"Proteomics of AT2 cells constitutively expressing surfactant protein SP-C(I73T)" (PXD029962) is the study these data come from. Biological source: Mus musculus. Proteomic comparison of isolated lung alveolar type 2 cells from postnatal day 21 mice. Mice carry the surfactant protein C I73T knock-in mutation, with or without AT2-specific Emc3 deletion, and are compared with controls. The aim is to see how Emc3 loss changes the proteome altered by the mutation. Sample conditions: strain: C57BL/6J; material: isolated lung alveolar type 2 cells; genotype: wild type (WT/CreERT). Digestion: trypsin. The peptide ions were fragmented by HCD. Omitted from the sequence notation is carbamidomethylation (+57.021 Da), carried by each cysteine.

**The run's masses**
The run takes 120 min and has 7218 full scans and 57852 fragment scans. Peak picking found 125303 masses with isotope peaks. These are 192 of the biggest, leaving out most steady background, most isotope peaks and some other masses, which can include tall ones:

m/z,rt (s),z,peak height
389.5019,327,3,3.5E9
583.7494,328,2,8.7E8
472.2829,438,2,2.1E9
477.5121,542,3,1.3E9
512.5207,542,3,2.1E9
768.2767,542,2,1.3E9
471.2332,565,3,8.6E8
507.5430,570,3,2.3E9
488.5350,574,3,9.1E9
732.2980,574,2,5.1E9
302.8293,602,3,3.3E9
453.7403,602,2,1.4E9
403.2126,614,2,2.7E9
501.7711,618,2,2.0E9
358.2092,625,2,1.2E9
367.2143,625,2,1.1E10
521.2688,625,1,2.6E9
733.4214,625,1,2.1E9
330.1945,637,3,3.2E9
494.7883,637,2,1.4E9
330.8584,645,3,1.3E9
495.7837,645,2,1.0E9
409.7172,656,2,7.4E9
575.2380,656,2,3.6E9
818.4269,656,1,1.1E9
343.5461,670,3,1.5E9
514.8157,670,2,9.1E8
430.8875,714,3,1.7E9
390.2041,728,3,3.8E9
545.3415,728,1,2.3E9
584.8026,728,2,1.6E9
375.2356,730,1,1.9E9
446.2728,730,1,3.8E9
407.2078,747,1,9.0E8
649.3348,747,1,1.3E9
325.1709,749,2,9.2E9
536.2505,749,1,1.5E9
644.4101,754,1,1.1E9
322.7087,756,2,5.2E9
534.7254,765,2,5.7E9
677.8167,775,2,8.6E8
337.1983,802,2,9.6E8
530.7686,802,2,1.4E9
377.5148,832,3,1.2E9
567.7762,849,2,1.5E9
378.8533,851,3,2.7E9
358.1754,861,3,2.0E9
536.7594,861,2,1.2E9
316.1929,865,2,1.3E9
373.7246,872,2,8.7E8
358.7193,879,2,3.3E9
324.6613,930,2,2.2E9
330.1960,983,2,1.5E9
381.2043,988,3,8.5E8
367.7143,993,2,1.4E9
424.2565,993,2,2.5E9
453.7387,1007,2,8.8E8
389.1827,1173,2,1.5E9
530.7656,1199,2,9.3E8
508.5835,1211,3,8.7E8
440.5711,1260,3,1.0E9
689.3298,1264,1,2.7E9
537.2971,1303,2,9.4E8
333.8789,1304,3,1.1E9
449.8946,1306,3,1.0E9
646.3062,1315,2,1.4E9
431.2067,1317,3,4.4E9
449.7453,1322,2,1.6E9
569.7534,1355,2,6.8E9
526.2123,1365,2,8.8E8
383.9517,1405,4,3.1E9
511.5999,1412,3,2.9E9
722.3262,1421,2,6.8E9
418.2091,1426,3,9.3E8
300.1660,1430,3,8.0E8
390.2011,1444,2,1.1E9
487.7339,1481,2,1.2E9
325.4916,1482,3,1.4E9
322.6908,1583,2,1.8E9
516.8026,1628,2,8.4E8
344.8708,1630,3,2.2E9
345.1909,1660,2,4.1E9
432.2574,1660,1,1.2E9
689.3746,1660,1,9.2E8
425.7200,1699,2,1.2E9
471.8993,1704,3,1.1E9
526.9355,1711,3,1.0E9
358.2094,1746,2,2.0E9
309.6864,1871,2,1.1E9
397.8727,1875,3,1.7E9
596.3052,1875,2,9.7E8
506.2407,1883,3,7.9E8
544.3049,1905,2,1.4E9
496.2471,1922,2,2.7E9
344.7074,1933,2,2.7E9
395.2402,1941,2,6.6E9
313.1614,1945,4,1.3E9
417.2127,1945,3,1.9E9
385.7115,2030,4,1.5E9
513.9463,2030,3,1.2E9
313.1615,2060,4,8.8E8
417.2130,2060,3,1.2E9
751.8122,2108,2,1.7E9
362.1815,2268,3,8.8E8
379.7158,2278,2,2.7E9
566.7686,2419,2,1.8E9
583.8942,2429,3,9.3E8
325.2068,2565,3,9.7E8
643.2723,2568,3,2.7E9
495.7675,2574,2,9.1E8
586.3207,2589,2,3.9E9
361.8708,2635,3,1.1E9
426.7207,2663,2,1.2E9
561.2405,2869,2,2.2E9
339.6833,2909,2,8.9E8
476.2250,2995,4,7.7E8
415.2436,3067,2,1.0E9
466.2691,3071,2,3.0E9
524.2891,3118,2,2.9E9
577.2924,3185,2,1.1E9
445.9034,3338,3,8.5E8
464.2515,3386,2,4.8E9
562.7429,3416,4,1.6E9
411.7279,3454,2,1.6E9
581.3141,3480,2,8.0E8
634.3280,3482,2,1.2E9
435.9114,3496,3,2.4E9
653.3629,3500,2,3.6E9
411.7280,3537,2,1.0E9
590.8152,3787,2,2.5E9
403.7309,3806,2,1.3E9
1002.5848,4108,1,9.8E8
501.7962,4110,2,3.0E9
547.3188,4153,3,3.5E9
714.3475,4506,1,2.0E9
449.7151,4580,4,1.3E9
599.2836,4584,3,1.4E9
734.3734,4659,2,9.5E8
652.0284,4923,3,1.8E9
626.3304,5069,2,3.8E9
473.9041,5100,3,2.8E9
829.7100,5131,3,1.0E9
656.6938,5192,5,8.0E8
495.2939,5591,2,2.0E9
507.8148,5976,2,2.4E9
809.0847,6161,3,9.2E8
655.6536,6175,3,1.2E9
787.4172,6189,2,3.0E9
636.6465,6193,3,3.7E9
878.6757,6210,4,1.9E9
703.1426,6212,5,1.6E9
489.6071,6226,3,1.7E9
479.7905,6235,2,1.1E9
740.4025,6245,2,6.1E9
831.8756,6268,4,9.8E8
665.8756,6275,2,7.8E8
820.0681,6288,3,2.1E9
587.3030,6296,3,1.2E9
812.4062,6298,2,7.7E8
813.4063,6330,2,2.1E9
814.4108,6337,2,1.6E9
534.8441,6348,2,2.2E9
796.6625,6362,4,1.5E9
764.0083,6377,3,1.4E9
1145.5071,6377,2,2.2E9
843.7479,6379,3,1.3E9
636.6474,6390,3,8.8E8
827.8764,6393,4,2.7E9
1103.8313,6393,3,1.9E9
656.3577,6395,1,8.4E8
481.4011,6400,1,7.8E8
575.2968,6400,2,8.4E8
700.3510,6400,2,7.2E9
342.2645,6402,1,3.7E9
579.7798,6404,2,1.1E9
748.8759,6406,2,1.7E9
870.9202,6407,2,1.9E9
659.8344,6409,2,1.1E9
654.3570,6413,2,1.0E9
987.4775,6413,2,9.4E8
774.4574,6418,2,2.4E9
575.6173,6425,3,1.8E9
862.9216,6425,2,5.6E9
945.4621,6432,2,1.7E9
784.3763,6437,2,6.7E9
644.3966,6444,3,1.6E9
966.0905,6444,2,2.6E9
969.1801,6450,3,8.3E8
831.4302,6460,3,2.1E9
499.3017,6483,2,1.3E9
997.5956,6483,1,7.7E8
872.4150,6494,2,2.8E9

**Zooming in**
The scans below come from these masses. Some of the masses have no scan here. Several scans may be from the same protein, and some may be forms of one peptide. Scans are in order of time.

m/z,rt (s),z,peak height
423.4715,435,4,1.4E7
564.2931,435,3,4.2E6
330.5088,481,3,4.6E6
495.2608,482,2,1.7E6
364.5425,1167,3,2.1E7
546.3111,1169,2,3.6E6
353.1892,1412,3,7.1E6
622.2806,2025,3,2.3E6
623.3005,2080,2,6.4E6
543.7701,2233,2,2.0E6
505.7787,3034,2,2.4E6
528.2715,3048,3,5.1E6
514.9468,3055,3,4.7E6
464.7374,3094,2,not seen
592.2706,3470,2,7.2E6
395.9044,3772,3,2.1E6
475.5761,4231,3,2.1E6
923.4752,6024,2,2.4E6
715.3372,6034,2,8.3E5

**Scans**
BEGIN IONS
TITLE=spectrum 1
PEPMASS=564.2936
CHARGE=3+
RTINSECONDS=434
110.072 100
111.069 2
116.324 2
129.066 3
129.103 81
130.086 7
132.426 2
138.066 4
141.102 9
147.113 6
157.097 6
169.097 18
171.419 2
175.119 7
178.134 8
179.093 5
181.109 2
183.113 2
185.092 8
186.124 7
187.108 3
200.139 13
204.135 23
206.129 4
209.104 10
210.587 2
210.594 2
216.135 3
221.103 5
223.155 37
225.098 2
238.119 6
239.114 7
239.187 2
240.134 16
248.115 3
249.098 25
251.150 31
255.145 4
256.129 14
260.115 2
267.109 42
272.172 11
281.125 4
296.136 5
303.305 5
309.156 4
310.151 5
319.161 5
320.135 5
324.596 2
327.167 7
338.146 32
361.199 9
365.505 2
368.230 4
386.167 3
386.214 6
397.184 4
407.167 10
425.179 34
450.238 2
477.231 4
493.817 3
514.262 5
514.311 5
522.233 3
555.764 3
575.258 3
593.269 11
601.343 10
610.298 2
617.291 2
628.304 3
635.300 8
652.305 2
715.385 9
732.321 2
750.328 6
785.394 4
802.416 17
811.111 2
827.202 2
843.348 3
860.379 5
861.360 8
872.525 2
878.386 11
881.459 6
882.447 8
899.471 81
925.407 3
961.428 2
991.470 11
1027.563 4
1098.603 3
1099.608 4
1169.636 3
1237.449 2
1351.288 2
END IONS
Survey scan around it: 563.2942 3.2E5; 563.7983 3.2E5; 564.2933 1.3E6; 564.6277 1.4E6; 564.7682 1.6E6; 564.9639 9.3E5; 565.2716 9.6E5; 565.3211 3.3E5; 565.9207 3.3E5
Interpreted peaks: 175.119 [y1]; 272.172 [y2]; 386.214 [y3]; 514.311 [y4]; 601.343 [y5]; 715.385 [y6]; 802.416 [y7]; 899.471 [y8]; 450.238 [y8²⁺]; 1027.563 [y9]; 1098.603 [y10]; 1169.636 [y11]; 267.109 [b2]; 338.146 [b3]; 425.179 [b4]; 522.233 [b5]; 593.269 [b6]; 255.145 [y2-NH3]; 785.394 [y7-NH3]; 881.459 [y8-H2O]; 882.447 [y8-NH3]; 249.098 [b2-H2O]; 320.135 [b3-H2O]; 407.167 [b4-H2O]; 575.258 [b6-H2O]; 239.114 [a2]; 310.151 [a3]; 397.184 [a4]; 141.102 [internal PA-CO]; 157.097 [internal SP-CO]; 169.097 [internal PA]; 181.109 [internal HA-CO]; 185.092 [internal SP]; 200.139 [internal AK]; 209.104 [internal HA]; 216.135 [internal SK]; 238.119 [internal ASP-H2O]; 240.134 [internal PAA]; 256.129 [internal ASP]; 296.136 [internal HAS]; 327.167 [internal ASPA]; 368.230 [internal PAAK]; 386.167 [internal PSNS]; 514.262 [internal PSNSK]; 628.304 [internal PSNSKN]; 110.072 [immonium H]; 1099.608 [y10 13C]
Putative peptide: [Acetyl]-SHASPAAKPSNSKNPR
Conf.: near certain, 99%
From: Peptidyl-prolyl cis-trans isomerase D (Ppid, Q9CR16)
Probably mixed in: HLQDASGTDGK [z=2] - 147.113 [y1]; 204.135 [y2]; 251.150 [b2]; 319.161 [y3]; 477.231 [y5]; 635.300 [y7]; 652.305 [b6]; 750.328 [y8]; 878.386 [y9]; 925.407 [b9]; 991.470 [y10]

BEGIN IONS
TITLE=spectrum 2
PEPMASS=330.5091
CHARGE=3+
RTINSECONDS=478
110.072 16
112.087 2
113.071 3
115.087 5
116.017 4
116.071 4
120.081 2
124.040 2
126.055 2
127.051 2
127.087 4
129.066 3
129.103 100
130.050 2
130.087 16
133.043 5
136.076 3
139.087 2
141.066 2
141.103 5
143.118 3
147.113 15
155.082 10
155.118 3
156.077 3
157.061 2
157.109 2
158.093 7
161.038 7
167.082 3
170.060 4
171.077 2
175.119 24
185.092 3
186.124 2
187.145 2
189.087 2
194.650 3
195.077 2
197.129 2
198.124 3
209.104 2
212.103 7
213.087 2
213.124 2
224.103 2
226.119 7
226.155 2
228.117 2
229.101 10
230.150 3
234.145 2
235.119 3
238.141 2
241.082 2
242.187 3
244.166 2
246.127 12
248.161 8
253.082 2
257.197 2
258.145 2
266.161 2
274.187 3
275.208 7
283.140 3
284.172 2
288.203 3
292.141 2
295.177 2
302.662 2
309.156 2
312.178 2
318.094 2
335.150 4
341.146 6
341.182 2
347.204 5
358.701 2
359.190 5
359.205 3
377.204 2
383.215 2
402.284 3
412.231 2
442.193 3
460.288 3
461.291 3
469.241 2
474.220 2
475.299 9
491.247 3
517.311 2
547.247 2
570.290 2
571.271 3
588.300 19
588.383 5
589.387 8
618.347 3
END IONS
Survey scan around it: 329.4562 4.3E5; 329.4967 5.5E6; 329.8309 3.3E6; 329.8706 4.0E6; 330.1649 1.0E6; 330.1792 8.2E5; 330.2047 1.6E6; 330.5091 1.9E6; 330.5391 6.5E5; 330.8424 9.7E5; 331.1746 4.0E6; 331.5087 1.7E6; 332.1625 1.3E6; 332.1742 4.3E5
Interpreted peaks: 147.113 [y1]; 248.161 [y2]; 377.204 [y3]; 491.247 [y4]; 246.127 [y4²⁺]; 588.300 [y5]; 358.701 [y6²⁺]; 129.103 [y1-H2O]; 130.087 [y1-NH3]; 230.150 [y2-H2O]; 116.071 [y2-NH3²⁺]; 359.190 [y3-H2O]; 474.220 [y4-NH3]; 570.290 [y5-H2O]; 571.271 [y5-NH3]; 133.043 [a1]
Putative peptide: CIKPNETK
Conf.: near certain, 99%
From: Unconventional myosin-Ie (Myo1e, E9Q634) (or a close relative)

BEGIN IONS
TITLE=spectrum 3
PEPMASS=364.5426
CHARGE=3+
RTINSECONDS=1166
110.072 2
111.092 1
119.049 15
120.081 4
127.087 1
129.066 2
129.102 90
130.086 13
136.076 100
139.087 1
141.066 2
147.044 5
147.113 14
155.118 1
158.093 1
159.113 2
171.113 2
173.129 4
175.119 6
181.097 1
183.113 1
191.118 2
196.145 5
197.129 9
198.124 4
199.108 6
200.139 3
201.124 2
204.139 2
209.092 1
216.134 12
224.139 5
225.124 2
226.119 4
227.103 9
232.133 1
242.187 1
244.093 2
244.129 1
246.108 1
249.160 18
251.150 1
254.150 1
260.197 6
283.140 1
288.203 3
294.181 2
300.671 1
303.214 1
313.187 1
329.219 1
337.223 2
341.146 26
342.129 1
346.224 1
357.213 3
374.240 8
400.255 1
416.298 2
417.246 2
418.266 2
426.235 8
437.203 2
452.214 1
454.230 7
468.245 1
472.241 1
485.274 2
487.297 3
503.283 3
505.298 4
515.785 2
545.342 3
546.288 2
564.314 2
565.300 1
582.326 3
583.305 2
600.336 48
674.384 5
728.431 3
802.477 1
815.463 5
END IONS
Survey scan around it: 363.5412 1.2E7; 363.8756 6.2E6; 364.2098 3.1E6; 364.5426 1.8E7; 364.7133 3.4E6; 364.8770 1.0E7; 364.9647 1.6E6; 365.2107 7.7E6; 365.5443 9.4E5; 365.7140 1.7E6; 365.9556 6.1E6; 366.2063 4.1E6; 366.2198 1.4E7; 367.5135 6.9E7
Interpreted peaks: 147.113 [y1]; 260.197 [y2]; 374.240 [y3]; 503.283 [y4]; 600.336 [y5]; 300.671 [y5²⁺]; 728.431 [y6]; 815.463 [y7]; 129.102 [y1-H2O]; 130.086 [y1-NH3]; 242.187 [y2-H2O]; 357.213 [y3-NH3]; 485.274 [y4-H2O]; 582.326 [y5-H2O]; 583.305 [y5-NH3]; 249.160 [a2]; 173.129 [internal IS-CO]; 183.113 [internal IS-H2O]; 198.124 [internal SK-H2O]; 199.108 [internal PE-CO]; 201.124 [internal IS]; 209.092 [internal PE-H2O]; 216.134 [internal SK]; 227.103 [internal PE]; 244.093 [internal EN]; 313.187 [internal SKP]; 329.219 [internal ISK]; 341.146 [internal PEN]; 454.230 [internal PENL]; 136.076 [immonium Y]
Putative peptide: YISKPENLK
Conf.: near certain, 99%
From: Calcium-binding protein 39 (Cab39, Q06138) (or a close relative)
Probably mixed in: QLIAGGNKEELRK [z=4] - 303.214 [y2]; 416.298 [y3]; 545.342 [y4]; 674.384 [y5]; 802.477 [y6]

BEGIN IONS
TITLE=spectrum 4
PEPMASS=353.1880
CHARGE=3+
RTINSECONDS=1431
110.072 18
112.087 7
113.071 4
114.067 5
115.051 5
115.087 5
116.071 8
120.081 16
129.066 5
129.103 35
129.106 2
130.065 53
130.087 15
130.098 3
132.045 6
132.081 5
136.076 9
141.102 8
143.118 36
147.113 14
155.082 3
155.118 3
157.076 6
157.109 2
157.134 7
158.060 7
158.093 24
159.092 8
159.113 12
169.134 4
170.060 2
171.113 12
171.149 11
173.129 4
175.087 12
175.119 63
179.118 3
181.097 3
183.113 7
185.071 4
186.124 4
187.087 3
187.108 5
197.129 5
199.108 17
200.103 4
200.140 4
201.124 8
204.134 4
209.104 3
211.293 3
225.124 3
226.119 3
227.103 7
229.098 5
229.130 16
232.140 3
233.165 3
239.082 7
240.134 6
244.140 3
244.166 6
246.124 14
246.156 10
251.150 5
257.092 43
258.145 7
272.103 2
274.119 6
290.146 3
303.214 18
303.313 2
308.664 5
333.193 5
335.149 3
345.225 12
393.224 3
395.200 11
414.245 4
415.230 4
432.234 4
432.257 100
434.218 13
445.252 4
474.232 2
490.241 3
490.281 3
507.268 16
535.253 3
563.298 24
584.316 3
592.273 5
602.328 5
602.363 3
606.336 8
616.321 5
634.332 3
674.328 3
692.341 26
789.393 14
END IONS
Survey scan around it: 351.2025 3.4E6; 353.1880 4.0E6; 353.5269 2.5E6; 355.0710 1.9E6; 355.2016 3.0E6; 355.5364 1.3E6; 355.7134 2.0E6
Interpreted peaks: none made
Putative peptide: none found

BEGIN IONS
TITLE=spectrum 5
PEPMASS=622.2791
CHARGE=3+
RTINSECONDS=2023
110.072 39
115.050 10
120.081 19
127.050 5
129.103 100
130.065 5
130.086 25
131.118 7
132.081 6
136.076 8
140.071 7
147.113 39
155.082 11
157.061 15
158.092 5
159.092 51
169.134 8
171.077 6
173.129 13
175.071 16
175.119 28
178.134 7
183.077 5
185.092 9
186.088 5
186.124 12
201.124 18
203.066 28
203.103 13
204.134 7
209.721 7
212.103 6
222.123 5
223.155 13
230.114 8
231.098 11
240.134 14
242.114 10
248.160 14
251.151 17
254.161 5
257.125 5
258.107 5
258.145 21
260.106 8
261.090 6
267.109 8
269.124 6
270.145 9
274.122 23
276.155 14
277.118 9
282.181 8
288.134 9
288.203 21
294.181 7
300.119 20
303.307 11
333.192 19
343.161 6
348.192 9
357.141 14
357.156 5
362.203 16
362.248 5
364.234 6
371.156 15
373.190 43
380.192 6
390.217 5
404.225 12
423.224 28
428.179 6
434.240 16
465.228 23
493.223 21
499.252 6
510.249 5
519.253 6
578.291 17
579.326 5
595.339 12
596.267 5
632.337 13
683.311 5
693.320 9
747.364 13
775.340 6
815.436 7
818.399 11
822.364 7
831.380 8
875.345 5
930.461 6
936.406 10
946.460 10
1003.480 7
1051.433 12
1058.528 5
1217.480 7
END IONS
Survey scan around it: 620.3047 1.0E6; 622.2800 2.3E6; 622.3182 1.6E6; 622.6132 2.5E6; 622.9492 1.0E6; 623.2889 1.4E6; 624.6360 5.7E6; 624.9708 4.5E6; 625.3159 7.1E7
Interpreted peaks: 147.113 [y1]; 333.192 [y2]; 434.240 [y3]; 578.291 [y5]; 693.320 [y6]; 822.364 [y7]; 936.406 [y8]; 1051.433 [y9]; 775.340 [y14²⁺]; 203.066 [b2]; 129.103 [y1-H2O]; 130.086 [y1-NH3]; 175.071 [a2]; 159.092 [immonium W]
Putative peptide: SDLPGSEKDNEDGSTWK
Conf.: near certain, 99%
From: Na(+)/H(+) exchange regulatory cofactor NHE-RF2 (Nherf2, Q9JHL1)

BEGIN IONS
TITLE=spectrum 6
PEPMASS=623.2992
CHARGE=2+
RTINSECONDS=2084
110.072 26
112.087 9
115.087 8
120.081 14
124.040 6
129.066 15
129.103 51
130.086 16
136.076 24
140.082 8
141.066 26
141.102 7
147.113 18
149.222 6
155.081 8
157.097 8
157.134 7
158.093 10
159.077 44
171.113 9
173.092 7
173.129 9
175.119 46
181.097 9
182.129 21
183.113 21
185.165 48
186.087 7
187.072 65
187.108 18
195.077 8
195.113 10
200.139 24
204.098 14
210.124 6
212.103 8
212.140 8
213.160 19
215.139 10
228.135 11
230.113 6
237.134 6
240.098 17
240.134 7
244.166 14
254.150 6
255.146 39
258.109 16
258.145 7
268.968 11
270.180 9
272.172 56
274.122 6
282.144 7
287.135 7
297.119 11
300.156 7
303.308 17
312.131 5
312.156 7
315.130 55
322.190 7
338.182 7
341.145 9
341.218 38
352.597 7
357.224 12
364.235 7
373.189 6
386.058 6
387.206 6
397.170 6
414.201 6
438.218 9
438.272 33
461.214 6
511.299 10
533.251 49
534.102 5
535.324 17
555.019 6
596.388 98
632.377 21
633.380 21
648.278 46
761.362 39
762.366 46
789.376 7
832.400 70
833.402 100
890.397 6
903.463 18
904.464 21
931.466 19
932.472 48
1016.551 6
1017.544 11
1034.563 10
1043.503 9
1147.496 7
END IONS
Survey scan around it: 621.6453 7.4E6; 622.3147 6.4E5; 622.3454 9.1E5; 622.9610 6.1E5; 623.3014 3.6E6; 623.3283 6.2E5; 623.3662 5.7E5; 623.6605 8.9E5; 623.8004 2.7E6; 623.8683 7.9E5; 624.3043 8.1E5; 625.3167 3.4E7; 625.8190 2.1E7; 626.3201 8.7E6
Interpreted peaks: 175.119 [y1]; 272.172 [y2]; 533.251 [y4]; 648.278 [y5]; 761.362 [y6]; 832.400 [y7]; 931.466 [y8]; 187.072 [b2]; 315.130 [b3]; 414.201 [b4]; 158.093 [y1-NH3]; 255.146 [y2-NH3]; 297.119 [b3-H2O]; 397.170 [b4-NH3]; 159.077 [a2]; 287.135 [a3]; 300.156 [internal ALD]; 112.087 [immonium R-NH3]
Putative peptide: GEQVALDCTPR
Conf.: near certain, 99%
From: Basal cell adhesion molecule (Bcam, Q9R069)
Probably mixed in: LVGATATPPPPPK [z=2] - 147.113 [y1]; 213.160 [b2]; 244.166 [y2]; 270.180 [b3]; 341.218 [b4]; 438.272 [y4]; 535.324 [y5]; 632.377 [y6]

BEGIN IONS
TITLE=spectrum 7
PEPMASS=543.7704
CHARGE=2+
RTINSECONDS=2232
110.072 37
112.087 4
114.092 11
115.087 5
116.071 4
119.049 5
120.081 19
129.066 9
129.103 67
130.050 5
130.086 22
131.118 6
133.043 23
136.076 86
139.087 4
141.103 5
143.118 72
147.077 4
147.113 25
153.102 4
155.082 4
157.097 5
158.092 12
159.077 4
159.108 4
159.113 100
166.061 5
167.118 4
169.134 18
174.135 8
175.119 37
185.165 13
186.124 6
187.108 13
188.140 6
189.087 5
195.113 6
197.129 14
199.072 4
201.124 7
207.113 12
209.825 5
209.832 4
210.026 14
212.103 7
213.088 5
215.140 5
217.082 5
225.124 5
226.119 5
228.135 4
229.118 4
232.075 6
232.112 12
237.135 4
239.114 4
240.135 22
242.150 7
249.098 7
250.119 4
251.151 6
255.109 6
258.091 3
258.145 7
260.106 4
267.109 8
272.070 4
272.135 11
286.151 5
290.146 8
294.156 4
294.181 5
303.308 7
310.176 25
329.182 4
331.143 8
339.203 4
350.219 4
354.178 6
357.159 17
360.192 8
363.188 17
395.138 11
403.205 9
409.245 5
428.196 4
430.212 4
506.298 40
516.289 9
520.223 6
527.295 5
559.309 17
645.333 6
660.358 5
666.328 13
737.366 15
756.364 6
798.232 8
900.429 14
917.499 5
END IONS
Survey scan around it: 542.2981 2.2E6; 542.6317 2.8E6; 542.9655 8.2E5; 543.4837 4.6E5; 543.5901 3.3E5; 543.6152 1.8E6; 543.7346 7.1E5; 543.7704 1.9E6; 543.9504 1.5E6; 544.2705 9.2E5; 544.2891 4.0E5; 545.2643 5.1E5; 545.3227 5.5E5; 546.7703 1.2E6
Interpreted peaks: 147.113 [y1]; 310.176 [y2]; 409.245 [y3]; 506.298 [y4]; 666.328 [y5]; 737.366 [y6]; 900.429 [y7]; 187.108 [b2]; 129.103 [y1-H2O]; 130.086 [y1-NH3]; 159.113 [a2]; 357.159 [internal CPV]; 360.192 [internal PVY]; 395.138 [internal YAC]; 428.196 [internal ACPV]; 520.223 [internal CPVY]; 133.043 [immonium C(cam)]; 136.076 [immonium Y]
Putative peptide: SVYACPVYK
Conf.: near certain, 99%
From: Dynein, axonemal, heavy chain 9 (Dnah9, B1AR51)

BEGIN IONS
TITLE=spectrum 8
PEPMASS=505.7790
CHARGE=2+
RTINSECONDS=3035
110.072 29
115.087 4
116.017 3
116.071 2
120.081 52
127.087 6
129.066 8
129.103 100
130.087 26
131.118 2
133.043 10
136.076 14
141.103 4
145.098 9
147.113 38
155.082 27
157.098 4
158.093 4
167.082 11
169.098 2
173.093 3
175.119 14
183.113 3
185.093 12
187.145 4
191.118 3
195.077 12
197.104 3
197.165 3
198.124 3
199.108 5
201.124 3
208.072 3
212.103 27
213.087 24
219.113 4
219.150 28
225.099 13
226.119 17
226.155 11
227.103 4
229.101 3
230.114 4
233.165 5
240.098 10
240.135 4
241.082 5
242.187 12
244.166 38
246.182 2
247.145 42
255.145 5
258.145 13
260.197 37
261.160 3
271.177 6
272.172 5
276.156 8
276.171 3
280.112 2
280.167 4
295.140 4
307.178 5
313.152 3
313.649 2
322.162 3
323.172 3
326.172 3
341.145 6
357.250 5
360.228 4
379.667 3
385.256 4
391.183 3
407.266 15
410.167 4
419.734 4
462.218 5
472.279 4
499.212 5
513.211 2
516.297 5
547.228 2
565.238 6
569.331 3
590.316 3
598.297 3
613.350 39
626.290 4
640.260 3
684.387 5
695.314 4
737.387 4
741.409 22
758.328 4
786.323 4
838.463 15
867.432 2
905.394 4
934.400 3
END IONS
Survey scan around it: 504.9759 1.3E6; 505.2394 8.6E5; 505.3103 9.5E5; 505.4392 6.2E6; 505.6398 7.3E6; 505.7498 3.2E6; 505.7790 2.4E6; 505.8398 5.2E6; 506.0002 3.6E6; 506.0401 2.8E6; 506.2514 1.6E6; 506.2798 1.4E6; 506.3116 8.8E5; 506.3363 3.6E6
Interpreted peaks: 175.119 [y1]; 272.172 [y2]; 385.256 [y3]; 516.297 [y4]; 613.350 [y5]; 307.178 [y5²⁺]; 684.387 [y6]; 741.409 [y7]; 838.463 [y8]; 419.734 [y8²⁺]; 173.093 [b2]; 158.093 [y1-NH3]; 255.145 [y2-NH3]; 155.082 [b2-H2O]; 145.098 [a2]
Putative peptide: TAPGAPMLPR
Conf.: near certain, 99%
From: Spliceosome associated factor 3, U4/U6 recycling protein (Sart3, Q9JLI8)

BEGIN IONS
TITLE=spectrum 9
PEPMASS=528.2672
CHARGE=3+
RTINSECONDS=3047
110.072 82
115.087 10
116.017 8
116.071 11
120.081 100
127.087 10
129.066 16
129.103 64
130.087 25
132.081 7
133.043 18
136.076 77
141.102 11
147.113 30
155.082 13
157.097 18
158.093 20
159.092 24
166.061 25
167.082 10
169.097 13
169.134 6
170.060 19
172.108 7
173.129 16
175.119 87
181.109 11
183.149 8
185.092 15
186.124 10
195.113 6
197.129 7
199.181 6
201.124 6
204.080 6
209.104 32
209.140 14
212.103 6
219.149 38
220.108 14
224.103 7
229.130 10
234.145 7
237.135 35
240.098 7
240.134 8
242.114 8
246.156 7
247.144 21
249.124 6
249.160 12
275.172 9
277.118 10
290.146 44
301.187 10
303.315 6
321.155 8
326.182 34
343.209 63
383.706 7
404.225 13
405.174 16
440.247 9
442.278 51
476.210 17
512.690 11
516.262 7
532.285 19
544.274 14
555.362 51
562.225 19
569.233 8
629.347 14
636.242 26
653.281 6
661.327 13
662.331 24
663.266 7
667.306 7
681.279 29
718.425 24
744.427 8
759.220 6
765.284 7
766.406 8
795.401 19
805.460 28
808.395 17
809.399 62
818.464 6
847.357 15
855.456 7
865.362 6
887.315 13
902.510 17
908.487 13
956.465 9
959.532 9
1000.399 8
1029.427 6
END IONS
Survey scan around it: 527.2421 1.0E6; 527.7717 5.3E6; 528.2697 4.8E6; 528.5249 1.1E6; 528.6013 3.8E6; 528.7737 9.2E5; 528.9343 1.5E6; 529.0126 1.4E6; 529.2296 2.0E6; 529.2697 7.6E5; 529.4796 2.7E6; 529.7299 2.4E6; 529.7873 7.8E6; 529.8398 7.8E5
Interpreted peaks: 175.119 [y1]; 246.156 [y2]; 343.209 [y3]; 172.108 [y3²⁺]; 442.278 [y4]; 555.362 [y5]; 718.425 [y6]; 805.460 [y7]; 902.510 [y8]; 959.532 [y9]; 209.104 [b2]; 681.279 [b7]; 865.362 [b9]; 158.093 [y1-NH3]; 229.130 [y2-NH3]; 326.182 [y3-NH3]; 663.266 [b7-H2O]; 847.357 [b9-H2O]; 181.109 [a2]; 653.281 [a7]; 212.103 [internal GPG]; 224.103 [internal GPS-H2O]; 242.114 [internal GPS]; 110.072 [immonium H]; 133.043 [immonium C(cam)]; 136.076 [immonium Y]
Putative peptide: HATCGPGPSYLVPAR
Conf.: near certain, 99%
From: Ciliary microtubule associated protein 1B (Cimap1b, Q5M8M2)
Probably mixed in: VFFEQGATR [z=2] - 247.144 [b2]; 404.225 [y4]; 532.285 [y5]; 661.327 [y6]; 808.395 [y7]

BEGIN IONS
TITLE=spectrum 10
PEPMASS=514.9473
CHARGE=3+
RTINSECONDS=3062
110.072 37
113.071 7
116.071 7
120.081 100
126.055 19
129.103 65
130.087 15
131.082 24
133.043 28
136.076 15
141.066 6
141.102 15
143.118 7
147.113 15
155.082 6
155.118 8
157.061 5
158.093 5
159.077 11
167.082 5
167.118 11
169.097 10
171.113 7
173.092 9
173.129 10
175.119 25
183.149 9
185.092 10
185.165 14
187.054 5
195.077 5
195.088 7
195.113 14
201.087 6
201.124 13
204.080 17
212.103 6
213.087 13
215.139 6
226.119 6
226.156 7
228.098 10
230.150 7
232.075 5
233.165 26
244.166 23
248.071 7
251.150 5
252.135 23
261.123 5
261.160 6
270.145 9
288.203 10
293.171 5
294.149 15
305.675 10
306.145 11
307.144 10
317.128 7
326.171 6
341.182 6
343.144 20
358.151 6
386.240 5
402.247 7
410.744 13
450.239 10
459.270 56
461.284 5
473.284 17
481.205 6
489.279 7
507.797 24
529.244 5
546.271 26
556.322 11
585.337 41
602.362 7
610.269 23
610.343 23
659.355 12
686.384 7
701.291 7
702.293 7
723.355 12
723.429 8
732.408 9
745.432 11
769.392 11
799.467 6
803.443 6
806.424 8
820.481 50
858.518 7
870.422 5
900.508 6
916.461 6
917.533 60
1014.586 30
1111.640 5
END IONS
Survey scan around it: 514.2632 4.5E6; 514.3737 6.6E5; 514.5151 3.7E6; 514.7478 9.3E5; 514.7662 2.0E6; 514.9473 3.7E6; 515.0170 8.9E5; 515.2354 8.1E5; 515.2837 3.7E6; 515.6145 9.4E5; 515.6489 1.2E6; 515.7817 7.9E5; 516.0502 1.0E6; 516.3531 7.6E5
Interpreted peaks: 175.119 [y1]; 402.247 [y3]; 473.284 [y4]; 610.343 [y5]; 305.675 [y5²⁺]; 723.429 [y6]; 820.481 [y7]; 410.744 [y7²⁺]; 917.533 [y8]; 459.270 [y8²⁺]; 1014.586 [y9]; 507.797 [y9²⁺]; 1111.640 [y10]; 556.322 [y10²⁺]; 201.124 [b2]; 529.244 [b5]; 723.355 [b7]; 158.093 [y1-NH3]; 900.508 [y8-NH3]; 343.144 [b3-H2O]; 173.129 [a2]; 110.072 [immonium H]; 133.043 [immonium C(cam)]
Putative peptide: LSCAPPPPIHAINR
Conf.: near certain, 99%
From: Solute carrier family 23 member 2 (Slc23a2, Q9EPR4)

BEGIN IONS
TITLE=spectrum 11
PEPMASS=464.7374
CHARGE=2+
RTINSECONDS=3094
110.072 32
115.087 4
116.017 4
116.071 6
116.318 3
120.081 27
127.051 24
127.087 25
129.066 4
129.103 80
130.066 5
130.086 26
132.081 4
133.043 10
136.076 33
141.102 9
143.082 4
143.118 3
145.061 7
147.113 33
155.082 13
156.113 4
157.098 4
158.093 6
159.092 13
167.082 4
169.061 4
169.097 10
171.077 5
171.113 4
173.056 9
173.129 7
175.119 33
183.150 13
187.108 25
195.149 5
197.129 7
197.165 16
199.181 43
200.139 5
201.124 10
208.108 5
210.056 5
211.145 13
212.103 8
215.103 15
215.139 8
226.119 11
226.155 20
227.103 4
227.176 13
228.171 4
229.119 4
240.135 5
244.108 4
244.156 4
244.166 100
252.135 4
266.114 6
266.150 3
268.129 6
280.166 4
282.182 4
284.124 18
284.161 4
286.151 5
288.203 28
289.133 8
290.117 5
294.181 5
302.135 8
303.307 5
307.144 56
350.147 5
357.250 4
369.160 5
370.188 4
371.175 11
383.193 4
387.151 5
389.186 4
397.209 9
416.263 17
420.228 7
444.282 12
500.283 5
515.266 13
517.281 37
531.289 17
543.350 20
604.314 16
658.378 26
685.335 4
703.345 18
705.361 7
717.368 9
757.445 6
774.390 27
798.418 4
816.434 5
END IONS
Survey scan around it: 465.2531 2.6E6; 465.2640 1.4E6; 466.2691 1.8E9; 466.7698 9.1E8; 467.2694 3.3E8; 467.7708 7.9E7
Interpreted peaks: 175.119 [y1]; 416.263 [y3]; 531.289 [y4]; 266.150 [y4²⁺]; 717.368 [y5]; 774.390 [y6]; 155.082 [b2]; 212.103 [b3]; 158.093 [y1-NH3]; 286.151 [y2-NH3]; 127.087 [a2]; 159.092 [immonium W]
Putative peptide: GPGWDLQR
Conf.: very likely, 90%
From: Spliceosome associated factor 3, U4/U6 recycling protein (Sart3, Q9JLI8)

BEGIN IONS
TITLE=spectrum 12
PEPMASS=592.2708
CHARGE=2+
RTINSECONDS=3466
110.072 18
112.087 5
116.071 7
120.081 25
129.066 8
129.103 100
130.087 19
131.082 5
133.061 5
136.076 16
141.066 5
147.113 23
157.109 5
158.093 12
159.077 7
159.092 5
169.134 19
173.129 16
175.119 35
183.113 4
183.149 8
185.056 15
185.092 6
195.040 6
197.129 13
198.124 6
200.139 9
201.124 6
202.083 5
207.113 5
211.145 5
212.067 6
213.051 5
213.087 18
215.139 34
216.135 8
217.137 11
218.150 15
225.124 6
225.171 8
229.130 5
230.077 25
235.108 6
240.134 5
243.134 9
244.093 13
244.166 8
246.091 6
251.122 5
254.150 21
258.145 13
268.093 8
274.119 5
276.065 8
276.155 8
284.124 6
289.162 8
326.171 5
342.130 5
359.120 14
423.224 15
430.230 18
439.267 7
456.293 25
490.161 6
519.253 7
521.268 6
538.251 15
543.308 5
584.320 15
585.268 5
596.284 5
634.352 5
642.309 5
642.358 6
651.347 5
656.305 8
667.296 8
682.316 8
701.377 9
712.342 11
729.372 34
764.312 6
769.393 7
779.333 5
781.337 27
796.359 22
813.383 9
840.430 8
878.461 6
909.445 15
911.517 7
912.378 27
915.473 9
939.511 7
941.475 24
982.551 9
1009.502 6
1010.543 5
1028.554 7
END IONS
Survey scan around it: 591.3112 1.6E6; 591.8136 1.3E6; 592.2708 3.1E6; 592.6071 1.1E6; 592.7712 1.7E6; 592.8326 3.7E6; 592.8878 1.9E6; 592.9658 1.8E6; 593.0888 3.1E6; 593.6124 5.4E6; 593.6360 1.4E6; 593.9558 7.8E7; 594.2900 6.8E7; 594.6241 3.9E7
Interpreted peaks: 147.113 [y1]; 276.155 [y2]; 423.224 [y3]; 538.251 [y4]; 667.296 [y5]; 781.337 [y6]; 912.378 [y7]; 159.077 [b2]; 129.103 [y1-H2O]; 130.087 [y1-NH3]; 258.145 [y2-H2O]; 764.312 [y6-NH3]; 141.066 [b2-H2O]; 254.150 [b3-H2O]; 131.082 [a2]; 244.166 [a3]; 359.120 [internal NED]; 490.161 [internal MNED]; 120.081 [immonium F]
Putative peptide: ASLMNEDFEK
Conf.: near certain, 99%
From: Protein kinase C and casein kinase substrate in neurons protein 2 (Pacsin2, Q9WVE8)

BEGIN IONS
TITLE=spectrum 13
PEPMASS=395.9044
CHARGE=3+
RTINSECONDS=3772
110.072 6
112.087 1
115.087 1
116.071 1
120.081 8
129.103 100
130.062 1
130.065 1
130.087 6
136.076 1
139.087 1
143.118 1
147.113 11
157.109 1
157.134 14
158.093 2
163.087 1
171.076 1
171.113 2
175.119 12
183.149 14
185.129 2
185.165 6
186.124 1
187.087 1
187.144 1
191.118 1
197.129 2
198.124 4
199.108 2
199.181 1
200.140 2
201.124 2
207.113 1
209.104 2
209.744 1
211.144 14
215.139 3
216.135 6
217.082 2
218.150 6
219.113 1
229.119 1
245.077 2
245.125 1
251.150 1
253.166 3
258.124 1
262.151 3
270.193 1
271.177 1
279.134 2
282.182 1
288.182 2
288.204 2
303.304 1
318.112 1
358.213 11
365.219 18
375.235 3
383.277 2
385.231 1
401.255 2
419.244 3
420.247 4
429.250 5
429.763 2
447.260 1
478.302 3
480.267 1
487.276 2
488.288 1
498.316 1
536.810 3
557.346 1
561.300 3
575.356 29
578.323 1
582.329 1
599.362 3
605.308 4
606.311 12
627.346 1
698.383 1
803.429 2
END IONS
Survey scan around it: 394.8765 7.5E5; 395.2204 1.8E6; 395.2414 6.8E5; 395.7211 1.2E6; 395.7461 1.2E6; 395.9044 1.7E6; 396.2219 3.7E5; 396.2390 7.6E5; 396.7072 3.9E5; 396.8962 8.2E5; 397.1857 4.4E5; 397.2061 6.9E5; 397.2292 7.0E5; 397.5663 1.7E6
Interpreted peaks: 175.119 [y1]; 262.151 [y2]; 375.235 [y3]; 561.300 [y5]; 803.429 [y7]; 480.267 [y8²⁺]; 536.810 [y9²⁺]; 383.277 [b3]; 157.109 [y1-H2O]; 158.093 [y1-NH3]; 245.125 [y2-NH3]; 358.213 [y3-NH3]; 199.181 [a2]; 112.087 [immonium R-NH3]
Putative peptide: LLRLEGELSR
Conf.: very likely, 90%
From: Spliceosome associated factor 3, U4/U6 recycling protein (Sart3, Q9JLI8)

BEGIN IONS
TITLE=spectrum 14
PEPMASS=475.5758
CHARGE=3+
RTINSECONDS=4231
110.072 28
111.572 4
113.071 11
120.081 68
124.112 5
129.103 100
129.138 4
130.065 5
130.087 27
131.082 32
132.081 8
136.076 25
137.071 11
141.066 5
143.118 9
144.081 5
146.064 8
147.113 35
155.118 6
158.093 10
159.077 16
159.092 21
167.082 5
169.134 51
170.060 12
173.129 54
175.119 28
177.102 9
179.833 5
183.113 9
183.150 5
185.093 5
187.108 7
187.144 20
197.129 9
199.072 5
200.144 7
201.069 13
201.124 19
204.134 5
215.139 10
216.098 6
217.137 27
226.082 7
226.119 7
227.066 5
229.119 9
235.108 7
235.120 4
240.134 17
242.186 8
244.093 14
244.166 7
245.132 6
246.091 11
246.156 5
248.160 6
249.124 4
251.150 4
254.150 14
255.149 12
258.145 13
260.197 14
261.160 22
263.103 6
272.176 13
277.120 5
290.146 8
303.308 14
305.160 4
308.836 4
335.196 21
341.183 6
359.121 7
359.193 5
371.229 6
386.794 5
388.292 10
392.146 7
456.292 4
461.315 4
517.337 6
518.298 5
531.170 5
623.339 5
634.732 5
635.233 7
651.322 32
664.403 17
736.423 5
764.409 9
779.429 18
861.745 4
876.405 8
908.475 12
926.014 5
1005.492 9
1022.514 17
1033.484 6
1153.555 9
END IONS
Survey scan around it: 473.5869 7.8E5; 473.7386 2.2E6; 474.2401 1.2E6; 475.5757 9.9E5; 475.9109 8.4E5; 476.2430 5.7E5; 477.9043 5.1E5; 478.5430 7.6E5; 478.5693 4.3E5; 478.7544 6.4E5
Compared with scan 12, this peptide measures about 241.18 Da heavier. Recurring here: scan 12's b2 and y1. Moved by the same mass: that scan's y2 to 517.337 (y4 here), y3 to 664.403 (y5 here), y4 to 779.429 (y6 here), y5 to 908.475 (y7 here), y6 to 1022.514 (y8 here).
Interpreted peaks: 147.113 [y1]; 260.197 [y2]; 388.292 [y3]; 517.337 [y4]; 664.403 [y5]; 779.429 [y6]; 908.475 [y7]; 1022.514 [y8]; 1153.555 [y9]; 159.077 [b2]; 129.103 [y1-H2O]; 130.087 [y1-NH3]; 242.186 [y2-H2O]; 1005.492 [y8-NH3]; 141.066 [b2-H2O]; 254.150 [b3-H2O]; 131.082 [a2]; 244.166 [a3]; 359.121 [internal NED]; 371.229 [internal EKI]; 392.146 [internal EDF]; 518.298 [internal FEKI]; 120.081 [immonium F]
Putative peptide: ASLMNEDFEKIK
Conf.: near certain, 99%
From: Protein kinase C and casein kinase substrate in neurons protein 2 (Pacsin2, Q9WVE8)

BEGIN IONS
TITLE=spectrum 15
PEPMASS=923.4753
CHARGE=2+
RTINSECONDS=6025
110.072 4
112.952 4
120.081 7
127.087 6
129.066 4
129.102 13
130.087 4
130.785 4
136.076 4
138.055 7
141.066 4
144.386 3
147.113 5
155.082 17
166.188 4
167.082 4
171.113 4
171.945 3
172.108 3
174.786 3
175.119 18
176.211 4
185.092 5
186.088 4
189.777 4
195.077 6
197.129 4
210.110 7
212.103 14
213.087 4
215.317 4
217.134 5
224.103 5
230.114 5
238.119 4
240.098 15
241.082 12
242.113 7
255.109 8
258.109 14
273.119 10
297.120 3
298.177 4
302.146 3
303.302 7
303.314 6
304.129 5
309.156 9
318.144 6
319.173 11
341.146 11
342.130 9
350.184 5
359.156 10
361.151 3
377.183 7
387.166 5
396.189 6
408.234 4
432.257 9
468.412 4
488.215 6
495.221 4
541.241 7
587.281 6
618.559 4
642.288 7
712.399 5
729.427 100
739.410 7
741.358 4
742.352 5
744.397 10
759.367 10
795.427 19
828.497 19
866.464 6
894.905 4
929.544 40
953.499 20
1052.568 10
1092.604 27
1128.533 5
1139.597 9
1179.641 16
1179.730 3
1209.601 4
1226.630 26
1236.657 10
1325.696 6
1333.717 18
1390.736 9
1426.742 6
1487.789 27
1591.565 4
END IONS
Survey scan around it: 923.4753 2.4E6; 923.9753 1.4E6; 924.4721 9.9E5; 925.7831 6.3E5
Interpreted peaks: 175.119 [y1]; 319.173 [y3]; 432.257 [y4]; 729.427 [y7]; 828.497 [y8]; 929.544 [y9]; 1092.604 [y10]; 1179.641 [y11]; 1236.657 [y12]; 1333.717 [y13]; 1390.736 [y14]; 1487.789 [y15]; 744.397 [y15²⁺]; 258.109 [b2]; 359.156 [b3]; 302.146 [y3-NH3]; 712.399 [y7-NH3]; 240.098 [b2-H2O]; 241.082 [b2-NH3]; 341.146 [b3-H2O]; 342.130 [b3-NH3]; 495.221 [b5-H2O]; 230.114 [a2]; 127.087 [internal PG-CO]; 155.082 [internal PG]; 167.082 [internal PS-H2O]; 171.113 [internal LG]; 185.092 [internal PS]; 197.129 [internal VP]; 212.103 [internal GPG]; 224.103 [internal PGS-H2O]; 242.113 [internal PGS]; 298.177 [internal TVP]; 309.156 [internal PGPG]; 396.189 [internal PGPGS]; 136.076 [immonium Y]
Putative peptide: QETPGPGSYTVPSLLGSR
Conf.: near certain, 99%
From: Ciliary microtubule associated protein 1B (Cimap1b, Q5M8M2)

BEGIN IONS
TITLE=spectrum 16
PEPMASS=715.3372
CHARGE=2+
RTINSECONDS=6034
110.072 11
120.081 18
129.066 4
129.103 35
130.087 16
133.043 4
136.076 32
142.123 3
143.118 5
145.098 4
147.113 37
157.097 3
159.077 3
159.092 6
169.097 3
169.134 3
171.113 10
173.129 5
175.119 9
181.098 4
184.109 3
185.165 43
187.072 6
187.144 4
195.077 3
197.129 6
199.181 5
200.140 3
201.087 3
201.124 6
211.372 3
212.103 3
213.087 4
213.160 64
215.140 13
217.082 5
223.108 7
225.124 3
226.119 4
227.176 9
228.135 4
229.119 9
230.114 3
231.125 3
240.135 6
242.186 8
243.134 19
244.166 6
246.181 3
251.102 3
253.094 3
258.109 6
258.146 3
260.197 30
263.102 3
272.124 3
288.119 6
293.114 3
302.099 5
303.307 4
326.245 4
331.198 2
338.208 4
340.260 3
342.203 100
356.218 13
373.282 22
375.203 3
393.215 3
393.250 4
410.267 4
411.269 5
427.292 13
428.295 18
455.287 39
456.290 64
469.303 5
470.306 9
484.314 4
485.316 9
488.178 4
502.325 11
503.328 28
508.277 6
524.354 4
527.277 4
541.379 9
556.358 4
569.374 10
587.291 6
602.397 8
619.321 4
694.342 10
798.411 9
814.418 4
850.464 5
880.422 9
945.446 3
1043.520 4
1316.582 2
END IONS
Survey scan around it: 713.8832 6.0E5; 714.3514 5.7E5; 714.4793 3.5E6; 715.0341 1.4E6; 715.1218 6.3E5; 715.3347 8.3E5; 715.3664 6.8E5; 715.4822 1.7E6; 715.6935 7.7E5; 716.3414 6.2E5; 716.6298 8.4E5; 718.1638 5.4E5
Interpreted peaks: 147.113 [y1]; 246.181 [y2]; 393.250 [y3]; 508.277 [y4]; 694.342 [y6]; 880.422 [y7]; 1316.582 [y11]; 171.113 [b2]; 258.146 [b3]; 129.103 [y1-H2O]; 130.087 [y1-NH3]; 240.135 [b3-H2O]; 143.118 [a2]; 120.081 [immonium F]; 136.076 [immonium Y]; 159.092 [immonium W]
Putative peptide: IGSYEWGEDFVK
Conf.: near certain, 99%
From: N-acetylated alpha-linked acidic dipeptidase-like 2 (Naaladl2, A0A0N4SUJ3)

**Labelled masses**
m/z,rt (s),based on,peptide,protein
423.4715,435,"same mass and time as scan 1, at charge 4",[Acetyl]-SHASPAAKPSNSKNPR,Ppid
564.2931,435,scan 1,[Acetyl]-SHASPAAKPSNSKNPR,Ppid
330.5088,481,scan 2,CIKPNETK,Myo1e (or a close relative)
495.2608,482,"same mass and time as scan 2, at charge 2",CIKPNETK,Myo1e (or a close relative)
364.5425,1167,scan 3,YISKPENLK,Cab39 (or a close relative)
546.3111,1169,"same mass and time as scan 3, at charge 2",YISKPENLK,Cab39 (or a close relative)
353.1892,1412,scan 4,unknown,-
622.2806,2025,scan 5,SDLPGSEKDNEDGSTWK,Nherf2
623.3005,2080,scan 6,GEQVALDCTPR,Bcam
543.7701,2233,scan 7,SVYACPVYK,Dnah9
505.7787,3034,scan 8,TAPGAPMLPR,Sart3
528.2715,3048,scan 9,HATCGPGPSYLVPAR,Cimap1b
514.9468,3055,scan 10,LSCAPPPPIHAINR,Slc23a2
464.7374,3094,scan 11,GPGWDLQR,Sart3
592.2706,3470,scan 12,ASLMNEDFEK,Pacsin2
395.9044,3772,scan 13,LLRLEGELSR,Sart3
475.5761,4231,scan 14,ASLMNEDFEKIK,Pacsin2
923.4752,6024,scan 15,QETPGPGSYTVPSLLGSR,Cimap1b
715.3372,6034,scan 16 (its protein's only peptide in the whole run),IGSYEWGEDFVK,Naaladl2 (rests on one peptide)

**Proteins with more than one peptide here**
- Scans 8, 11 and 13: 3 peptides of Spliceosome associated factor 3, U4/U6 recycling protein (Sart3, Q9JLI8). These scans cover residues 52-59, 122-131 and 891-900 of its 962 residues.
- Scans 9 and 15: 2 peptides of Ciliary microtubule associated protein 1B (Cimap1b, Q5M8M2). These scans cover residues 61-75 and 136-153 of its 238 residues.
- Scans 12 and 14: 2 peptides of Protein kinase C and casein kinase substrate in neurons protein 2 (Pacsin2, Q9WVE8). These scans cover residues 102-113 of its 486 residues.